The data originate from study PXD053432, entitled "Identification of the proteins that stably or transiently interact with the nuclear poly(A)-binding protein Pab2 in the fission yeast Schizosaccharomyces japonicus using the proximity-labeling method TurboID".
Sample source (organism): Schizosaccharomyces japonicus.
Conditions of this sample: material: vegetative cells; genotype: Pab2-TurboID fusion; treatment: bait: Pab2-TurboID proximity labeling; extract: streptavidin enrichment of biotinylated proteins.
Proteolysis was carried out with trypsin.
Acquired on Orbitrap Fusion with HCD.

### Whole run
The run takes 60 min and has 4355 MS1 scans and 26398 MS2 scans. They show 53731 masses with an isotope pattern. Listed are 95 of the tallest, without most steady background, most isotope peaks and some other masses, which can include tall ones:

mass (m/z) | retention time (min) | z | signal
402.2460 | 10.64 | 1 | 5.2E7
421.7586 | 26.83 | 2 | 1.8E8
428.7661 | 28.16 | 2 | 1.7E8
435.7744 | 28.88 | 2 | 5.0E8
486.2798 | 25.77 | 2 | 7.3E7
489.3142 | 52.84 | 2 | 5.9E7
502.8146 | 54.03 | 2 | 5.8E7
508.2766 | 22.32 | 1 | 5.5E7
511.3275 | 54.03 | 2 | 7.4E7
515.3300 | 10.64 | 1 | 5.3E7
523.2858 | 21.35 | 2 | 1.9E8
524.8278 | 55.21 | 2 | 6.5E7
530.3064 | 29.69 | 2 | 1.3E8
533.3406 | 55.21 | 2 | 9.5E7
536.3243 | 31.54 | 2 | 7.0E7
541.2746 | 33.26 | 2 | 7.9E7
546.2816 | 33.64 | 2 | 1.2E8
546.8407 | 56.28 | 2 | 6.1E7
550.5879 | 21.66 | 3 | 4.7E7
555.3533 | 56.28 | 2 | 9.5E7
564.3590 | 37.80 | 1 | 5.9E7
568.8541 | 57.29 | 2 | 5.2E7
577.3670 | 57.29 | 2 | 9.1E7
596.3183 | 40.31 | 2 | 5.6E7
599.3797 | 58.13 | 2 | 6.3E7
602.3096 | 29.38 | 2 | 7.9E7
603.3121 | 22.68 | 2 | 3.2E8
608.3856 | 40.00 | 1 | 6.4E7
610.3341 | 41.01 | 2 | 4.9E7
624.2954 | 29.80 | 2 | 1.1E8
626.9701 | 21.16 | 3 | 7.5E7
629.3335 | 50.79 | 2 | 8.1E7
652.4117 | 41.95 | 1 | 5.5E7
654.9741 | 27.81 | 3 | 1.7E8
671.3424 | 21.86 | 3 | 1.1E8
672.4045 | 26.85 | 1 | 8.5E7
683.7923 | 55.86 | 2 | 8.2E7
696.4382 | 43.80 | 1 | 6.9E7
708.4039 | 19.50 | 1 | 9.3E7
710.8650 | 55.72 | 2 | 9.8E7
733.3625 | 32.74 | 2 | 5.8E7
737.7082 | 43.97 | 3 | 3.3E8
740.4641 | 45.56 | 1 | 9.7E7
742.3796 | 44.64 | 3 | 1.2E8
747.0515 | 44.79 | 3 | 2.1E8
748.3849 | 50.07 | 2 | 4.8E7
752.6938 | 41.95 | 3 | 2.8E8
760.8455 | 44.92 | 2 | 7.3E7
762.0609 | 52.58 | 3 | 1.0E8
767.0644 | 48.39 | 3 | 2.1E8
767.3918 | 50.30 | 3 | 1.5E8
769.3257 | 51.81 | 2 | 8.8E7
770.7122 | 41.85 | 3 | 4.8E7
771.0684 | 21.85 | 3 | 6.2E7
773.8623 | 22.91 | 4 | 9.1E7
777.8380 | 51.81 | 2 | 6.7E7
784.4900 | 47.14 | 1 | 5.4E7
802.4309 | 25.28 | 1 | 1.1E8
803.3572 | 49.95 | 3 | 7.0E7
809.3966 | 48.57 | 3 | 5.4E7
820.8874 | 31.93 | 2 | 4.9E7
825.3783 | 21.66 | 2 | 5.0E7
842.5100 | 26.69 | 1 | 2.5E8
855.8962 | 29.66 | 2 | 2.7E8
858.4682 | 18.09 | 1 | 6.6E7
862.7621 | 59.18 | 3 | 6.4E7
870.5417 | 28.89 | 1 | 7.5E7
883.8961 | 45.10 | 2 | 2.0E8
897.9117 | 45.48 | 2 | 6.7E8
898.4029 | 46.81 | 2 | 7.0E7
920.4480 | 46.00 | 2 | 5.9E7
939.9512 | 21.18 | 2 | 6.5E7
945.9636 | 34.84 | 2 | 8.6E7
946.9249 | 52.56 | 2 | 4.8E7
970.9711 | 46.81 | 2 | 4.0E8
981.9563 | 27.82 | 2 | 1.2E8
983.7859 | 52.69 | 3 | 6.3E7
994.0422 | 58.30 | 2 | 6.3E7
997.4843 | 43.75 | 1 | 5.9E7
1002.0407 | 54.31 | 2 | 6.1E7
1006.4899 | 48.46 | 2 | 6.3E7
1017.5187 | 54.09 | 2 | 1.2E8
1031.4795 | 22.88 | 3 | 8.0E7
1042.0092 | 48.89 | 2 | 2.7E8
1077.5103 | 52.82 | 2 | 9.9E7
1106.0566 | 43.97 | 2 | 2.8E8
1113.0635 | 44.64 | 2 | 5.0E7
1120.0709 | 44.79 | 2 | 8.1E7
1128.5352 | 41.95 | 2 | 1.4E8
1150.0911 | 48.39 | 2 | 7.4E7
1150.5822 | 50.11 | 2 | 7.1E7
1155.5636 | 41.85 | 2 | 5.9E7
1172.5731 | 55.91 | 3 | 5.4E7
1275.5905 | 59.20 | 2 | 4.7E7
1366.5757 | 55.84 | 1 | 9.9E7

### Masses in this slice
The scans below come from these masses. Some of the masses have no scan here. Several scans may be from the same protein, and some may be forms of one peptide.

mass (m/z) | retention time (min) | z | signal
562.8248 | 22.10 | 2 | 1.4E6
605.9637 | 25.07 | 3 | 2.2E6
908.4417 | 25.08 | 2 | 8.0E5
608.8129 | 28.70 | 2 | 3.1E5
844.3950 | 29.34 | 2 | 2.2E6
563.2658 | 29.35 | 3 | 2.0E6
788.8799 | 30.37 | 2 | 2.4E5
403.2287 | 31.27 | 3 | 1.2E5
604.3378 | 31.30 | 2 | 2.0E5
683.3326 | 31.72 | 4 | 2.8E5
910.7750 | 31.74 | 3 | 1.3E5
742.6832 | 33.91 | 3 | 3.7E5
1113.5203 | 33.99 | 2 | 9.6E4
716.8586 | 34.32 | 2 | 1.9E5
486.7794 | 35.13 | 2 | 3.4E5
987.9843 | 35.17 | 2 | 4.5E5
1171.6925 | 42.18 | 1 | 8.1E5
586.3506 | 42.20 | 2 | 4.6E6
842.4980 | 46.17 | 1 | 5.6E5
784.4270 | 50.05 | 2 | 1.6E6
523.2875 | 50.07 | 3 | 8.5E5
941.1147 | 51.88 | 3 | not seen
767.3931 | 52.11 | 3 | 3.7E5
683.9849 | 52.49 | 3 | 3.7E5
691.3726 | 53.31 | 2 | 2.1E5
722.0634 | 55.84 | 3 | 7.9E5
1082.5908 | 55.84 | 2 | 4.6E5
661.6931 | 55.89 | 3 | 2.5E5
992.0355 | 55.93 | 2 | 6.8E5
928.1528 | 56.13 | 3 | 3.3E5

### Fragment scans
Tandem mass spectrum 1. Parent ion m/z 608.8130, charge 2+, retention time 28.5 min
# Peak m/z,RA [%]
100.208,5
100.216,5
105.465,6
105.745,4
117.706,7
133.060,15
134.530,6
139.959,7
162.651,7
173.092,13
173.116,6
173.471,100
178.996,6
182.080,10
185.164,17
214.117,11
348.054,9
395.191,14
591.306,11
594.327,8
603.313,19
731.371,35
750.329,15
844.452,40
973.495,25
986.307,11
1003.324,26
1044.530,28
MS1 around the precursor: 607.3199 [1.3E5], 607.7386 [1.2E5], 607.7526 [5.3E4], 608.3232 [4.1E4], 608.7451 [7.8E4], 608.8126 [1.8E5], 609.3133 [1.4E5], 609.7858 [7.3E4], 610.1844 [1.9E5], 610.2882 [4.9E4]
Matched peaks: {"y5+": 603.313, "y6+": 731.371, "y7+": 844.452, "y8+": 973.495, "y9+": 1044.530, "b2+": 173.092}
Candidate peptides:
1) TAAEIQDEIAR: almost certain, 99%
Protein: Non-specific DNA binding protein Spt2 (spt2, B6K6C8)

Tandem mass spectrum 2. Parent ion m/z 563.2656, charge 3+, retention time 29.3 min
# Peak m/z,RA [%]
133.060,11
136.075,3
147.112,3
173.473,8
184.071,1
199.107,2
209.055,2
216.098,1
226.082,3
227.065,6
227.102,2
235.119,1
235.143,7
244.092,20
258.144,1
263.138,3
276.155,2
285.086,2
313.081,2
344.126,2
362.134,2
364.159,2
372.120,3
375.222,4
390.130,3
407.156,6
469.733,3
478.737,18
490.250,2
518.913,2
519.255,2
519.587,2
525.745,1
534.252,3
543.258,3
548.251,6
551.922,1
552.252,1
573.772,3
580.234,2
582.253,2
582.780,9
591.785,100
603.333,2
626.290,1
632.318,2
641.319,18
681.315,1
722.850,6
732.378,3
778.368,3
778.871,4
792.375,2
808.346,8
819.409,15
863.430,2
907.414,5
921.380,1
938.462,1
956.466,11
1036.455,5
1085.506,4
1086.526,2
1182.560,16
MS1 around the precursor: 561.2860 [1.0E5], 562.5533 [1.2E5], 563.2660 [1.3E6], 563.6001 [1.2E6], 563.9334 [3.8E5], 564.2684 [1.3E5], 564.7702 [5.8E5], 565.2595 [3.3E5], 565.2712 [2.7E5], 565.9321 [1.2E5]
Matched peaks: {"y1+": 147.112, "y2+": 276.155, "y3+": 375.222, "y4+": 490.250, "y5+": 603.333, "y6+": 732.378, "y7+": 819.409, "y8+": 956.466, "y8++": 478.737, "y9+": 1085.506, "y9++": 543.258, "y10+": 1182.560, "y10++": 591.785, "y11++": 641.319, "y12++": 722.850, "b2+": 244.092, "b3+": 407.156, "y2-H2O+": 258.144, "y8-H2O+": 938.462, "y8-H2O++": 469.733, "y9-H2O++": 534.252, "y10-H2O++": 582.780, "y11-H2O++": 632.318, "y13-NH3++": 778.368, "b2-H2O+": 226.082, "b2-NH3+": 227.065, "b3-NH3+": 390.130, "a2+": 216.098, "int(PE-CO)": 199.107, "int(PE)": 227.102, "int(YV-CO)": 235.143, "int(YV)": 263.138, "int(PEH)": 364.159, "int(PEHSE)": 580.234, "immonium Y": 136.075, "y13-NH3++ isotope": 778.871}
Candidate peptides:
1) DQYVPEHSELDVEK: almost certain, 99%
Protein: 40S ribosomal protein S17 (rps17a, B6K640)

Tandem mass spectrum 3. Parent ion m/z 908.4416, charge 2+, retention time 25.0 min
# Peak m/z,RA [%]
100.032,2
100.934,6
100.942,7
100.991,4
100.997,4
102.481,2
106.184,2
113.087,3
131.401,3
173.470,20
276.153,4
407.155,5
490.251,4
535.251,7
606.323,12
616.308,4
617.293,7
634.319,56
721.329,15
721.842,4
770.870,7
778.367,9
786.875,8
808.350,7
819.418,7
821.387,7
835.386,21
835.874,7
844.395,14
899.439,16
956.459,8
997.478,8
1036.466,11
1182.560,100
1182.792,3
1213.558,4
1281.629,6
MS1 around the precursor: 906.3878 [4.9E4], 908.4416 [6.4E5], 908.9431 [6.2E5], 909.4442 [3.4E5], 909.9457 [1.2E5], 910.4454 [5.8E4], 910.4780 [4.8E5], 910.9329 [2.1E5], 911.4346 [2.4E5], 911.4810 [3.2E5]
Against scan 2, this peptide measures about 128.09 Da heavier. The peaks in common include that scan's y2+, y4+, y7+, y8+ and y10+. Shifted by that mass: that scan's b3+ to 535.251 (b4+ here).
Matched peaks: {"y2+": 276.153, "y4+": 490.251, "y7+": 819.418, "y8+": 956.459, "y10+": 1182.560, "y11+": 1281.629, "y13++": 786.875, "y14++": 844.395, "b4+": 535.251, "b5+": 634.319, "b8+": 997.478, "b10+": 1213.558, "b12++": 721.329, "b13++": 770.870, "b14++": 835.386, "y13-NH3++": 778.367, "y14-NH3++": 835.874, "b5-H2O+": 616.308, "b5-NH3+": 617.293, "a5+": 606.323, "prec-H2O++": 899.439, "int(DQY)": 407.155}
Candidate peptides:
1) KDQYVPEHSELDVEK: almost certain, 99%
Protein: 40S ribosomal protein S17 (rps17a, B6K640)

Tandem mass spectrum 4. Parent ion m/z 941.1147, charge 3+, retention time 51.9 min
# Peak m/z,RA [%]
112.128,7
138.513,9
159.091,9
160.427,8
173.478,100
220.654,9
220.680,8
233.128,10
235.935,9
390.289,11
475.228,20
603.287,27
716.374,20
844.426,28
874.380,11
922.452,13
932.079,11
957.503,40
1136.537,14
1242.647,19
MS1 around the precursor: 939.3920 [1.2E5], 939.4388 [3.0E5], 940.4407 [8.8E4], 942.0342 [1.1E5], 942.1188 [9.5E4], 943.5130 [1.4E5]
Matched peaks: {"y4+": 475.228, "y5+": 603.287, "y6+": 716.374, "y7+": 844.426, "y8+": 957.503, "y11+": 1242.647, "b16-H2O++": 874.380}
Candidate peptides:
1) DFAC[+57.0215]N[+0.9840]GTIVKDDELGEVIQLQGDQR: highly likely, 90%
Protein: Translation initiation factor eIF1 (sui1, B6JZS8)

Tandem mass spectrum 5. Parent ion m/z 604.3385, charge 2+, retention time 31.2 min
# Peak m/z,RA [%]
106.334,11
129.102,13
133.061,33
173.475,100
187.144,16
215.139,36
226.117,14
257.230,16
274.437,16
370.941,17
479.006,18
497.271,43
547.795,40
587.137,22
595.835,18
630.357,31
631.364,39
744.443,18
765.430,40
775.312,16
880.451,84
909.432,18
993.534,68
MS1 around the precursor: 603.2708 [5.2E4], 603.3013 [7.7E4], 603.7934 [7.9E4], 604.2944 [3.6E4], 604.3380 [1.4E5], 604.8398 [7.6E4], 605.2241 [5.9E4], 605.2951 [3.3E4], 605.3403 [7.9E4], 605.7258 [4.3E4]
Matched peaks: {"y6+": 765.430, "y7+": 880.451, "y8+": 993.534, "y8++": 497.271, "y9++": 547.795, "b2+": 215.139, "y1-H2O+": 129.102, "a2+": 187.144}
Candidate peptides:
1) LTLDFQTNKK: highly likely, 90%
Protein: 40S ribosomal protein S17 (rps17a, B6K640)

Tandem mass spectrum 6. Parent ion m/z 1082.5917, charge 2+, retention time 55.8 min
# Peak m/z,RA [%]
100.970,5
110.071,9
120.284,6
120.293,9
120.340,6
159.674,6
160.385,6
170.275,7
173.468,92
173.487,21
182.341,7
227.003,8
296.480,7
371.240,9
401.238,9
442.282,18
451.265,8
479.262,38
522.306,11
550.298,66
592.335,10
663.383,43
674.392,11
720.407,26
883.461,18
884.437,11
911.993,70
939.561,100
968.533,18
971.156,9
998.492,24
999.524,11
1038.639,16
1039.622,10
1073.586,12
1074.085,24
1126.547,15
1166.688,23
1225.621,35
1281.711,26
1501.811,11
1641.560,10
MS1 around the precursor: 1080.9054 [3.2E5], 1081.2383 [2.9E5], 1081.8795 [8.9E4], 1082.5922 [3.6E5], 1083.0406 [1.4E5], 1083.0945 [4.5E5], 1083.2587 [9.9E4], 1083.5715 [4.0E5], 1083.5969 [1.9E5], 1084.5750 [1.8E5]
Matched peaks: {"y3+": 371.240, "y4+": 442.282, "y9+": 939.561, "y10+": 1038.639, "y11+": 1166.688, "y12+": 1281.711, "y14+": 1501.811, "y17++": 911.993, "y18++": 968.533, "b4+": 479.262, "b5+": 550.298, "b6+": 663.383, "b7+": 720.407, "b8+": 883.461, "b9+": 998.492, "b10+": 1126.547, "b11+": 1225.621, "a4+": 451.265, "a5+": 522.306, "prec-H2O++": 1073.586, "prec-NH3++": 1074.085, "int(TTVV)": 401.238, "immonium H": 110.071}
Candidate peptides:
1) DLLHALGYDQVPTTVVAPVR: almost certain, 99%
Protein: a variant or close relative of 40S ribosomal protein S17 (rps17a, B6K640)

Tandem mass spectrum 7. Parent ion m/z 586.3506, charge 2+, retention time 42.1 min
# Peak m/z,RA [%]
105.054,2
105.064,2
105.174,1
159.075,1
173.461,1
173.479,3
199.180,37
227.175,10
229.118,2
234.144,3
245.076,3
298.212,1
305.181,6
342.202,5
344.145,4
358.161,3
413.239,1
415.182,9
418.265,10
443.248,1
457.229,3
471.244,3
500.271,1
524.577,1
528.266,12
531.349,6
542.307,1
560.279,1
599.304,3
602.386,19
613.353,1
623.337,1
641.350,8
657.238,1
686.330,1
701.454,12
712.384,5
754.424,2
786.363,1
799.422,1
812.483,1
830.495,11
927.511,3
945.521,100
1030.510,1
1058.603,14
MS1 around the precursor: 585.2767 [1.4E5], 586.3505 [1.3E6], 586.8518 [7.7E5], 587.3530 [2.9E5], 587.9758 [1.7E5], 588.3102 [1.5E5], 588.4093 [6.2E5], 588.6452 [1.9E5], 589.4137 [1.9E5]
Matched peaks: {"y2+": 234.144, "y3+": 305.181, "y4+": 418.265, "y5+": 531.349, "y6+": 602.386, "y7+": 701.454, "y8+": 830.495, "y9+": 945.521, "y10+": 1058.603, "b2+": 227.175, "b3+": 342.202, "b4+": 471.244, "b6+": 641.350, "y8-H2O+": 812.483, "y9-H2O+": 927.511, "b6-H2O+": 623.337, "a2+": 199.180, "a4+": 443.248, "a6+": 613.353, "int(AS)": 159.075, "int(ID)": 229.118, "int(DE)": 245.076, "int(AII)": 298.212, "int(DEV)": 344.145, "int(IDE)": 358.161, "int(EVAI)": 413.239, "int(DEVA)": 415.182, "int(IDEV)": 457.229}
Candidate peptides:
1) IIDEVAIIASK: almost certain, 99%
Protein: 40S ribosomal protein S17 (rps17a, B6K640)

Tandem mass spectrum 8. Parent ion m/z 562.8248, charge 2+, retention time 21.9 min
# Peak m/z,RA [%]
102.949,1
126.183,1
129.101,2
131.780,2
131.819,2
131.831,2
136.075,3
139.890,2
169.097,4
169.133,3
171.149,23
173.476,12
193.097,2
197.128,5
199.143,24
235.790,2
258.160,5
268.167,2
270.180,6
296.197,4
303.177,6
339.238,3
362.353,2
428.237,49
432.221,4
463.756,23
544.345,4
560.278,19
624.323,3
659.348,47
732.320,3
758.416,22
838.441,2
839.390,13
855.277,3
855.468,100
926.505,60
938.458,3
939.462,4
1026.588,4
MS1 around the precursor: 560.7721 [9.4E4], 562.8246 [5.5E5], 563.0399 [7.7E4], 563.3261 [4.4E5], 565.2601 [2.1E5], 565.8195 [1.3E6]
Matched peaks: {"y2+": 303.177, "y3+": 432.221, "y4+": 560.278, "y5+": 659.348, "y6+": 758.416, "y7+": 855.468, "y7++": 428.237, "y8+": 926.505, "y8++": 463.756, "b2+": 199.143, "b3+": 270.180, "y7-NH3+": 838.441, "a2+": 171.149, "int(AP)": 169.097, "int(PV-CO)": 169.133, "int(PV)": 197.128, "int(VAP)": 268.167, "int(PVV)": 296.197}
Candidate peptides:
1) VVAPVVQEQR: almost certain, 99%
Protein: 40S ribosomal protein S17 (rps17a, B6K640)

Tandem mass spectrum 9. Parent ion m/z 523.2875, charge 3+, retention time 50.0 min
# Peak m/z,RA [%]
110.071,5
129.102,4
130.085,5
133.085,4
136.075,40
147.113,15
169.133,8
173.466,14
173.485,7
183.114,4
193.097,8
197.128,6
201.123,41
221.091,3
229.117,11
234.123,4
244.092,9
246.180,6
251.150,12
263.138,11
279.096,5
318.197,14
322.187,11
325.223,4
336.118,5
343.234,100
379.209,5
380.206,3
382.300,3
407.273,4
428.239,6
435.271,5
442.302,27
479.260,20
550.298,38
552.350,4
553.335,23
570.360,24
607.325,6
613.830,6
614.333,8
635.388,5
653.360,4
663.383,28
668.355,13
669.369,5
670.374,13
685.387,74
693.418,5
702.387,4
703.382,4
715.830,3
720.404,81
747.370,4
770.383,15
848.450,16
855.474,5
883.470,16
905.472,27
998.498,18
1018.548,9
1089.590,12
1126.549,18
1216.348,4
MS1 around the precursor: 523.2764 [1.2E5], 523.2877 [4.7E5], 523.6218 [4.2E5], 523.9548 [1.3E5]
Matched peaks: {"y1+": 147.113, "y2+": 246.180, "y3+": 343.234, "y4+": 442.302, "y5+": 570.360, "y6+": 685.387, "y7+": 848.450, "y8+": 905.472, "y9+": 1018.548, "y10+": 1089.590, "y11++": 613.830, "y12++": 670.374, "b2+": 229.117, "b4+": 479.260, "b5+": 550.298, "b6+": 663.383, "b7+": 720.404, "b8+": 883.470, "b9+": 998.498, "b10+": 1126.549, "y1-H2O+": 129.102, "y1-NH3+": 130.085, "y3-H2O+": 325.223, "y5-NH3+": 553.335, "y6-NH3+": 668.355, "b7-H2O+": 702.387, "a2+": 201.123, "a6+": 635.388, "a8+": 855.474, "int(VP-CO)": 169.133, "int(GY-CO)": 193.097, "int(VP)": 197.128, "int(GY)": 221.091, "int(DQ)": 244.092, "int(LH)": 251.150, "int(YD)": 279.096, "int(LHA)": 322.187, "int(GYD)": 336.118, "int(HALG)": 379.209, "int(LLHA)": 435.271, "immonium H": 110.071, "immonium Y": 136.075, "y11++ isotope": 614.333}
Candidate peptides:
1) DLLHALGYDQVPVK: almost certain, 99%
Protein: 40S ribosomal protein S17 (rps17a, B6K640)

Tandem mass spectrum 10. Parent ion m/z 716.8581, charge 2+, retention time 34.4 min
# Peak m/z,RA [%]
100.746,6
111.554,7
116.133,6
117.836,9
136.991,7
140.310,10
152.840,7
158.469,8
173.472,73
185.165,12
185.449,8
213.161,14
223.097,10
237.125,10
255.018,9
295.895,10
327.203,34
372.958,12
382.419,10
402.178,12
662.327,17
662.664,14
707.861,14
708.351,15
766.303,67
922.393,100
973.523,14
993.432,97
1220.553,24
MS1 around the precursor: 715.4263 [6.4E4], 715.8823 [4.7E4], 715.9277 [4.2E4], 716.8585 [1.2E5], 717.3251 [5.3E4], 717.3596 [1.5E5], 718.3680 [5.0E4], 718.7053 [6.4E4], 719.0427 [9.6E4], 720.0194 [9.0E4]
Matched peaks: {"y7+": 766.303, "y9+": 922.393, "y10+": 993.432, "y12+": 1220.553, "b2+": 213.161, "b3+": 327.203, "a2+": 185.165, "prec-NH3++": 708.351}
Candidate peptides:
1) VINLAGVGETGC[+57.0215]DK: highly likely, 90%
Protein: glutamine--tRNA ligase (qrs1, B6K6Y2)

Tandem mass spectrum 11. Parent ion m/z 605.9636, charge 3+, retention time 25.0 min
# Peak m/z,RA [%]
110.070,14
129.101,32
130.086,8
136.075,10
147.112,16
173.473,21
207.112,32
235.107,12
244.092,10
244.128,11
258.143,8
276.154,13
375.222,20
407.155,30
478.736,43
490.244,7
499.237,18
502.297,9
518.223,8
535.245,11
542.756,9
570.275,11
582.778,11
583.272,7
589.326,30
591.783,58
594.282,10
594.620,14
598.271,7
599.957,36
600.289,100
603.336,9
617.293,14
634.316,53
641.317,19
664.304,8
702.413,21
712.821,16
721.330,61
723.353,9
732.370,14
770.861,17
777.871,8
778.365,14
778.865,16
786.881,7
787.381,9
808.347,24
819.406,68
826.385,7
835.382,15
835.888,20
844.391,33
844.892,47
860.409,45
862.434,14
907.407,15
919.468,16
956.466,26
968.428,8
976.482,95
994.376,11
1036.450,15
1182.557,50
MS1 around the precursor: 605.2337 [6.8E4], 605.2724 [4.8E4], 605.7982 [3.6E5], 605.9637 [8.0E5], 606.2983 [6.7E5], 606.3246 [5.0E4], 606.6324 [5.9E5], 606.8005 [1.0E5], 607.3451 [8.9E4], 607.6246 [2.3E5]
Same neutral mass as scan 3, at another charge and at about the same time. Recurring here: scan 3's b14++, y2+, y4+, y7+, y8+, y10+, y13++ and y14++.
Matched peaks: {"y1+": 147.112, "y2+": 276.154, "y3+": 375.222, "y4+": 490.244, "y5+": 603.336, "y6+": 732.370, "y7+": 819.406, "y8+": 956.466, "y8++": 478.736, "y10+": 1182.557, "y10++": 591.783, "y11++": 641.317, "y13++": 786.881, "y14++": 844.391, "b2+": 244.128, "b4+": 535.245, "b5+": 634.316, "b7+": 860.409, "b8++": 499.237, "b9++": 542.756, "b12++": 721.330, "b13++": 770.861, "b14++": 835.382, "y1-H2O+": 129.101, "y1-NH3+": 130.086, "y2-H2O+": 258.143, "y10-H2O++": 582.778, "y10-NH3++": 583.272, "y13-H2O++": 777.871, "y13-NH3++": 778.365, "b4-NH3+": 518.223, "b5-NH3+": 617.293, "b10-H2O++": 598.271, "b12-NH3++": 712.821, "b14-H2O++": 826.385, "prec-H2O+++": 599.957, "prec-NH3+++": 600.289, "int(DQ)": 244.092, "int(DQY)": 407.155, "immonium H": 110.070, "immonium Y": 136.075, "y13-NH3++ isotope": 778.865, "y13++ isotope": 787.381, "b14++ isotope": 835.888, "y14++ isotope": 844.892}
Candidate peptides:
1) KDQYVPEHSELDVEK: almost certain, 99%
Protein: 40S ribosomal protein S17 (rps17a, B6K640)

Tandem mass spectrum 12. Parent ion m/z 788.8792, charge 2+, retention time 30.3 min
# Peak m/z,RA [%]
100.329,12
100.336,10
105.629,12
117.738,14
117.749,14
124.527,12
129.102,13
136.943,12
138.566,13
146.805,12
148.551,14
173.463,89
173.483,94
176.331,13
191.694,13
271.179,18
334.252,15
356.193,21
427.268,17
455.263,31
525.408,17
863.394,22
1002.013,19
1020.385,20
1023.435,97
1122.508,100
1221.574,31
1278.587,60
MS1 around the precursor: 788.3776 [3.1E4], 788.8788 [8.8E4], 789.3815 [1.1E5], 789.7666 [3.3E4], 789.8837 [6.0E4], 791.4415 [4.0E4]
Matched peaks: {"y7+": 863.394, "y8+": 1023.435, "y9+": 1122.508, "y10+": 1221.574, "y11+": 1278.587, "b5+": 356.193, "b6+": 455.263, "y1-H2O+": 129.102, "a6+": 427.268}
Candidate peptides:
1) AAGVGVVC[+57.0215]TDEEIEK: highly likely, 90%
Protein: glutamine--tRNA ligase (qrs1, B6K6Y2)

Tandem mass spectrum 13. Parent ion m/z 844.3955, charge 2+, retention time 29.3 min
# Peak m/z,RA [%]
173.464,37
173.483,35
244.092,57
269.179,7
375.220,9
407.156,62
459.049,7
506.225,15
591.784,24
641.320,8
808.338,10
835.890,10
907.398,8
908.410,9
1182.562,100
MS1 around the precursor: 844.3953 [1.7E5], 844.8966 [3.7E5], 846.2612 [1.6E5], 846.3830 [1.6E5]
The same neutral mass as scan 2, at another charge and at about the same time. Recurring here: scan 2's b2+, b3+, y3+, y10+, y10++ and y11++.
Matched peaks: {"y3+": 375.220, "y10+": 1182.562, "y10++": 591.784, "y11++": 641.320, "b2+": 244.092, "b3+": 407.156, "b4+": 506.225, "prec-NH3++": 835.890}
Candidate peptides:
1) DQYVPEHSELDVEK: highly likely, 90%
Protein: 40S ribosomal protein S17 (rps17a, B6K640)

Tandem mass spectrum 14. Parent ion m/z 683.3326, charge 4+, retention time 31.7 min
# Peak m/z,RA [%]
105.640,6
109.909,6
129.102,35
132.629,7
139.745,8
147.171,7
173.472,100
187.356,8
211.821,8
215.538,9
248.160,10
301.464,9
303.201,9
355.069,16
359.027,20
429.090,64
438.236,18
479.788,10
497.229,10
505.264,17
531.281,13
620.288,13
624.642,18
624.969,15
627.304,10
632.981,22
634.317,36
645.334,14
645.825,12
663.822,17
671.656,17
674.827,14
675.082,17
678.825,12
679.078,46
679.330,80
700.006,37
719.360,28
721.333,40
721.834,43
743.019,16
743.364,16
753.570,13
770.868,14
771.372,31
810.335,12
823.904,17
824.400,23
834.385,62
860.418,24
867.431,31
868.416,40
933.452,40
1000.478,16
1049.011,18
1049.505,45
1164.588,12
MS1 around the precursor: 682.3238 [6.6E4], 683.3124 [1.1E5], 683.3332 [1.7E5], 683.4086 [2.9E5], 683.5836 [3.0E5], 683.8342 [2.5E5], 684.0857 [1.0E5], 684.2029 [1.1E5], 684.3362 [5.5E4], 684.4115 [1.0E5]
Compared with scan 11, this peptide measures about 914.43 Da heavier. The peaks in common include scan 11's b5+, b7+, b12++ and b13++. Shifted by that mass, divided by the ion's charge: scan 11's y10++ to 1049.011 (y18++ here).
Matched peaks: {"y2+": 248.160, "y4+": 505.264, "y5+": 620.288, "y6+": 719.360, "y7+": 834.385, "y8+": 933.452, "y9++": 531.281, "y11++": 645.334, "y14++": 823.904, "y15++": 867.431, "y17++": 1000.478, "y18++": 1049.011, "b5+": 634.317, "b7+": 860.418, "b11++": 663.822, "b12++": 721.333, "b13++": 770.868, "b16+++": 632.981, "y1-H2O+": 129.102, "prec-H2O++++": 678.825, "prec-NH3++++": 679.078, "prec-NH3++++ isotope": 679.330, "b12++ isotope": 721.834, "y14++ isotope": 824.400}
Candidate peptides:
1) KDQYVPEHSELDVEKVDVDQETK: almost certain, 99%
Protein: 40S ribosomal protein S17 (rps17a, B6K640)

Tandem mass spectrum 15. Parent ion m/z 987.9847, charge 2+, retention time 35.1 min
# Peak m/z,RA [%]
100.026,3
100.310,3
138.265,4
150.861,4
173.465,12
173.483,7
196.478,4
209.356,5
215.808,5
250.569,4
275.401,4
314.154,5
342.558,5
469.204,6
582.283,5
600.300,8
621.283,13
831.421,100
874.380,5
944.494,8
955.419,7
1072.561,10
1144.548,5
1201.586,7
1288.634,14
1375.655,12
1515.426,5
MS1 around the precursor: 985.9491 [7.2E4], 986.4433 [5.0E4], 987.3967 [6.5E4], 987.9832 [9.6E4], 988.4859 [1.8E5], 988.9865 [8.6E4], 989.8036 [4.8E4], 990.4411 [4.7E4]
Matched peaks: {"y5+": 621.283, "y7+": 831.421, "y8+": 944.494, "y9+": 1072.561, "y10+": 1201.586, "y11+": 1288.634, "y12+": 1375.655, "b6+": 600.300, "b11+": 1144.548, "b5-H2O+": 469.204, "b6-H2O+": 582.283}
Candidate peptides:
1) GQTAEISSEQIPISEETR: highly likely, 90%
Protein: methionine--tRNA ligase (rar1, B6JZX1)

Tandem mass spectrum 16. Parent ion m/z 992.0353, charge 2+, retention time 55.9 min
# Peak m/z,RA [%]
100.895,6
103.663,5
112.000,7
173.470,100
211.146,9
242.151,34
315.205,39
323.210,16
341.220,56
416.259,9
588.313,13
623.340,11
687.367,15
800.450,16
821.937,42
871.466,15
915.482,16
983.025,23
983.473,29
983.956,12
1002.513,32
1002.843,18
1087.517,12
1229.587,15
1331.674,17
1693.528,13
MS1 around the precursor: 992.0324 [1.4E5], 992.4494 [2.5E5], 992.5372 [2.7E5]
Matched peaks: {"y3+": 315.205, "y7+": 687.367, "y8+": 800.450, "y9+": 915.482, "y10+": 1002.513, "y13+": 1331.674, "y16++": 821.937, "y17++": 871.466, "b2+": 242.151, "b3+": 341.220, "b3-H2O+": 323.210, "prec-H2O++": 983.025}
Candidate peptides:
1) QLVPTIESISDLSADVPAK: highly likely, 90%
Protein: But2 family protein But2 (but2, B6JZ24)

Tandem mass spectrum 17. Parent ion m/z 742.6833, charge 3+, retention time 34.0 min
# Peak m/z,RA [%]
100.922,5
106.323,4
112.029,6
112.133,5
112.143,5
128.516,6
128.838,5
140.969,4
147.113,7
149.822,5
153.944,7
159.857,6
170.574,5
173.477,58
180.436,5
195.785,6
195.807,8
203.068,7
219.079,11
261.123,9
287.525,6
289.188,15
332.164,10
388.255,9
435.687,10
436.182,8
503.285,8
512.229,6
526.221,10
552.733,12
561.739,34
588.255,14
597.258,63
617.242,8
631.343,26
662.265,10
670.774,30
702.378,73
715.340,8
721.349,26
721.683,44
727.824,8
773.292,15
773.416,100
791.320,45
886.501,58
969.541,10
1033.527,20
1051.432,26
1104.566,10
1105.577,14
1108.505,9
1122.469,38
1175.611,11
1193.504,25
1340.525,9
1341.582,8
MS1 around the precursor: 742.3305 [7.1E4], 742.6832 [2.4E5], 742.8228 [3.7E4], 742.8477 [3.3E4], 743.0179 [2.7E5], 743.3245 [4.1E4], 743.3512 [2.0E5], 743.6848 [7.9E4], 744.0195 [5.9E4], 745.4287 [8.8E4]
Matched peaks: {"y1+": 147.113, "y3+": 289.188, "y4+": 388.255, "y5+": 503.285, "y6+": 631.343, "y7+": 702.378, "y8+": 773.416, "y9+": 886.501, "y10+": 1033.527, "y11+": 1104.566, "y12+": 1175.611, "b7+": 791.320, "b9+": 1051.432, "b9++": 526.221, "b10+": 1122.469, "b10++": 561.739, "b11+": 1193.504, "b11++": 597.258, "b12++": 670.774, "y10-CH4SO+": 969.541, "b8-H2O++": 435.687, "b10-H2O++": 552.733, "b11-H2O++": 588.255, "b12-NH3++": 662.265, "prec-CH4SO+++": 721.349, "int(AM[+15.9949])": 219.079, "int(PY)": 261.123, "int(AM[+15.9949]L)": 332.164, "prec-CH4SO+++ isotope": 721.683}
Candidate peptides:
1) TDRDESSPYAAM[+15.9949]LAAQDVAAK: almost certain, 99%
Protein: 40S ribosomal protein S14 (rps14a, B6JY89)

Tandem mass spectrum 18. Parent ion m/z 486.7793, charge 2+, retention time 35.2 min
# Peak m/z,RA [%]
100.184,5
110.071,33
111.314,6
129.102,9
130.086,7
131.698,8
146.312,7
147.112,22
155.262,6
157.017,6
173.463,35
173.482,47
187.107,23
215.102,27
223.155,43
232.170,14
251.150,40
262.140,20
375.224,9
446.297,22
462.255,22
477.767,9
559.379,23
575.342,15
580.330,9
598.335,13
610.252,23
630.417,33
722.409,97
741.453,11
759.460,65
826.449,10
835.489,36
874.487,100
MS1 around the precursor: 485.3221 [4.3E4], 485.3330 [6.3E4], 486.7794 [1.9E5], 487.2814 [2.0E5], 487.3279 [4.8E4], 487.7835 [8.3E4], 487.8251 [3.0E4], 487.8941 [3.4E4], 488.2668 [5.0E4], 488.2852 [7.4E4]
Matched peaks: {"y1+": 147.112, "y2+": 262.140, "y3+": 375.224, "y4+": 462.255, "y5+": 575.342, "y6+": 722.409, "y7+": 835.489, "b2+": 251.150, "b5+": 598.335, "b7+": 826.449, "y1-H2O+": 129.102, "y1-NH3+": 130.086, "b5-H2O+": 580.330, "a2+": 223.155, "prec-H2O++": 477.767, "immonium H": 110.071}
Candidate peptides:
1) HIFLSLDK: almost certain, 99%
Protein: methionine--tRNA ligase (rar1, B6JZX1)
Apparently also in the isolation window: VDEALSVLK, charge 2, m/z 487.28; its peaks: b2+ 215.102, y4+ 446.297, y5+ 559.379, y6+ 630.417, y7+ 759.460, y8+ 874.487

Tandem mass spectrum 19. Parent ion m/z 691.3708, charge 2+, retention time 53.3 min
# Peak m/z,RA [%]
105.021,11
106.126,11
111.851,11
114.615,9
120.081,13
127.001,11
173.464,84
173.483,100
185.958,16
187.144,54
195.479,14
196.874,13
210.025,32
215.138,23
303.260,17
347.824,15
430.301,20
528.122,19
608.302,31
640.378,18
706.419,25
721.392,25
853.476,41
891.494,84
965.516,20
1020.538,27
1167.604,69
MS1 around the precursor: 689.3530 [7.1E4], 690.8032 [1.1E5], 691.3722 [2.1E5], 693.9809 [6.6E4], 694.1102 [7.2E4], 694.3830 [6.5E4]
Matched peaks: {"y5+": 608.302, "y6+": 721.392, "y8+": 891.494, "y9+": 1020.538, "y10+": 1167.604, "b2+": 215.138, "a2+": 187.144, "immonium F": 120.081}
Candidate peptides:
1) TIFEGLLSNYPK: highly likely, 90%
Protein: rRNA biogenesis protein RRP5 (rrp5, B6K2R4)

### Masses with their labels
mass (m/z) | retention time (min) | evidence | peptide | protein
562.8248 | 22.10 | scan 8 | VVAPVVQEQR | rps17a
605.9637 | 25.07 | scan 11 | KDQYVPEHSELDVEK | rps17a
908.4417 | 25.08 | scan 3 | KDQYVPEHSELDVEK | rps17a
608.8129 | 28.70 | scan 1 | TAAEIQDEIAR | spt2
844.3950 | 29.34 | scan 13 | DQYVPEHSELDVEK | rps17a
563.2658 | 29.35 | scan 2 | DQYVPEHSELDVEK | rps17a
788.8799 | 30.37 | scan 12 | AAGVGVVC[+57.0215]TDEEIEK | qrs1
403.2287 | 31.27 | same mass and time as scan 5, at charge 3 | LTLDFQTNKK | rps17a
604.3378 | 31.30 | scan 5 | LTLDFQTNKK | rps17a
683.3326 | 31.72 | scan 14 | KDQYVPEHSELDVEKVDVDQETK | rps17a
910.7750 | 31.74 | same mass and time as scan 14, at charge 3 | KDQYVPEHSELDVEKVDVDQETK | rps17a
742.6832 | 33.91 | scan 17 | TDRDESSPYAAM[+15.9949]LAAQDVAAK | rps14a
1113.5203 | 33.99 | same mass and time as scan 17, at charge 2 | TDRDESSPYAAM[+15.9949]LAAQDVAAK | rps14a
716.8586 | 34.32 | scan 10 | VINLAGVGETGC[+57.0215]DK | qrs1
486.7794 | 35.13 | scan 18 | HIFLSLDK | rar1
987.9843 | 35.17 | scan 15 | GQTAEISSEQIPISEETR | rar1
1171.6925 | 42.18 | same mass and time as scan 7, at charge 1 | IIDEVAIIASK | rps17a
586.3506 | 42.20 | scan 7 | IIDEVAIIASK | rps17a
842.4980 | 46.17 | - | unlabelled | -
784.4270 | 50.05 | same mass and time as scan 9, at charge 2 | DLLHALGYDQVPVK | rps17a
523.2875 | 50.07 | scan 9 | DLLHALGYDQVPVK | rps17a
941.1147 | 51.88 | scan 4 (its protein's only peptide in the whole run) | DFAC[+57.0215]N[+0.9840]GTIVKDDELGEVIQLQGDQR | sui1 (rests on one peptide)
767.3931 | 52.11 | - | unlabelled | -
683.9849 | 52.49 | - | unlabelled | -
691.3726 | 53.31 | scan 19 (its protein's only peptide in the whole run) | TIFEGLLSNYPK | rrp5 (rests on one peptide)
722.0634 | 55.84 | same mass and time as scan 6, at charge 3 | DLLHALGYDQVPTTVVAPVR | a variant or close relative of rps17a
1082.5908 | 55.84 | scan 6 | DLLHALGYDQVPTTVVAPVR | a variant or close relative of rps17a
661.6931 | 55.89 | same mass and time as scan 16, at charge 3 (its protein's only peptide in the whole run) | QLVPTIESISDLSADVPAK | but2 (rests on one peptide)
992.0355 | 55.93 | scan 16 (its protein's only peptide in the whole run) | QLVPTIESISDLSADVPAK | but2 (rests on one peptide)
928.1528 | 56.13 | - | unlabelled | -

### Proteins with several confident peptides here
- Scans 2, 3, 5, 6, 7, 8, 9, 11, 13 and 14: 8 peptides of 40S ribosomal protein S17 (rps17a, B6K640) or of its close relatives.
- Scans 10 and 12: 2 peptides of glutamine--tRNA ligase (qrs1, B6K6Y2). These scans cover residues 38-51 and 115-129 of its 783 residues.
- Scans 15 and 18: 2 peptides of methionine--tRNA ligase (rar1, B6JZX1). These scans cover residues 181-198 and 407-414 of its 781 residues.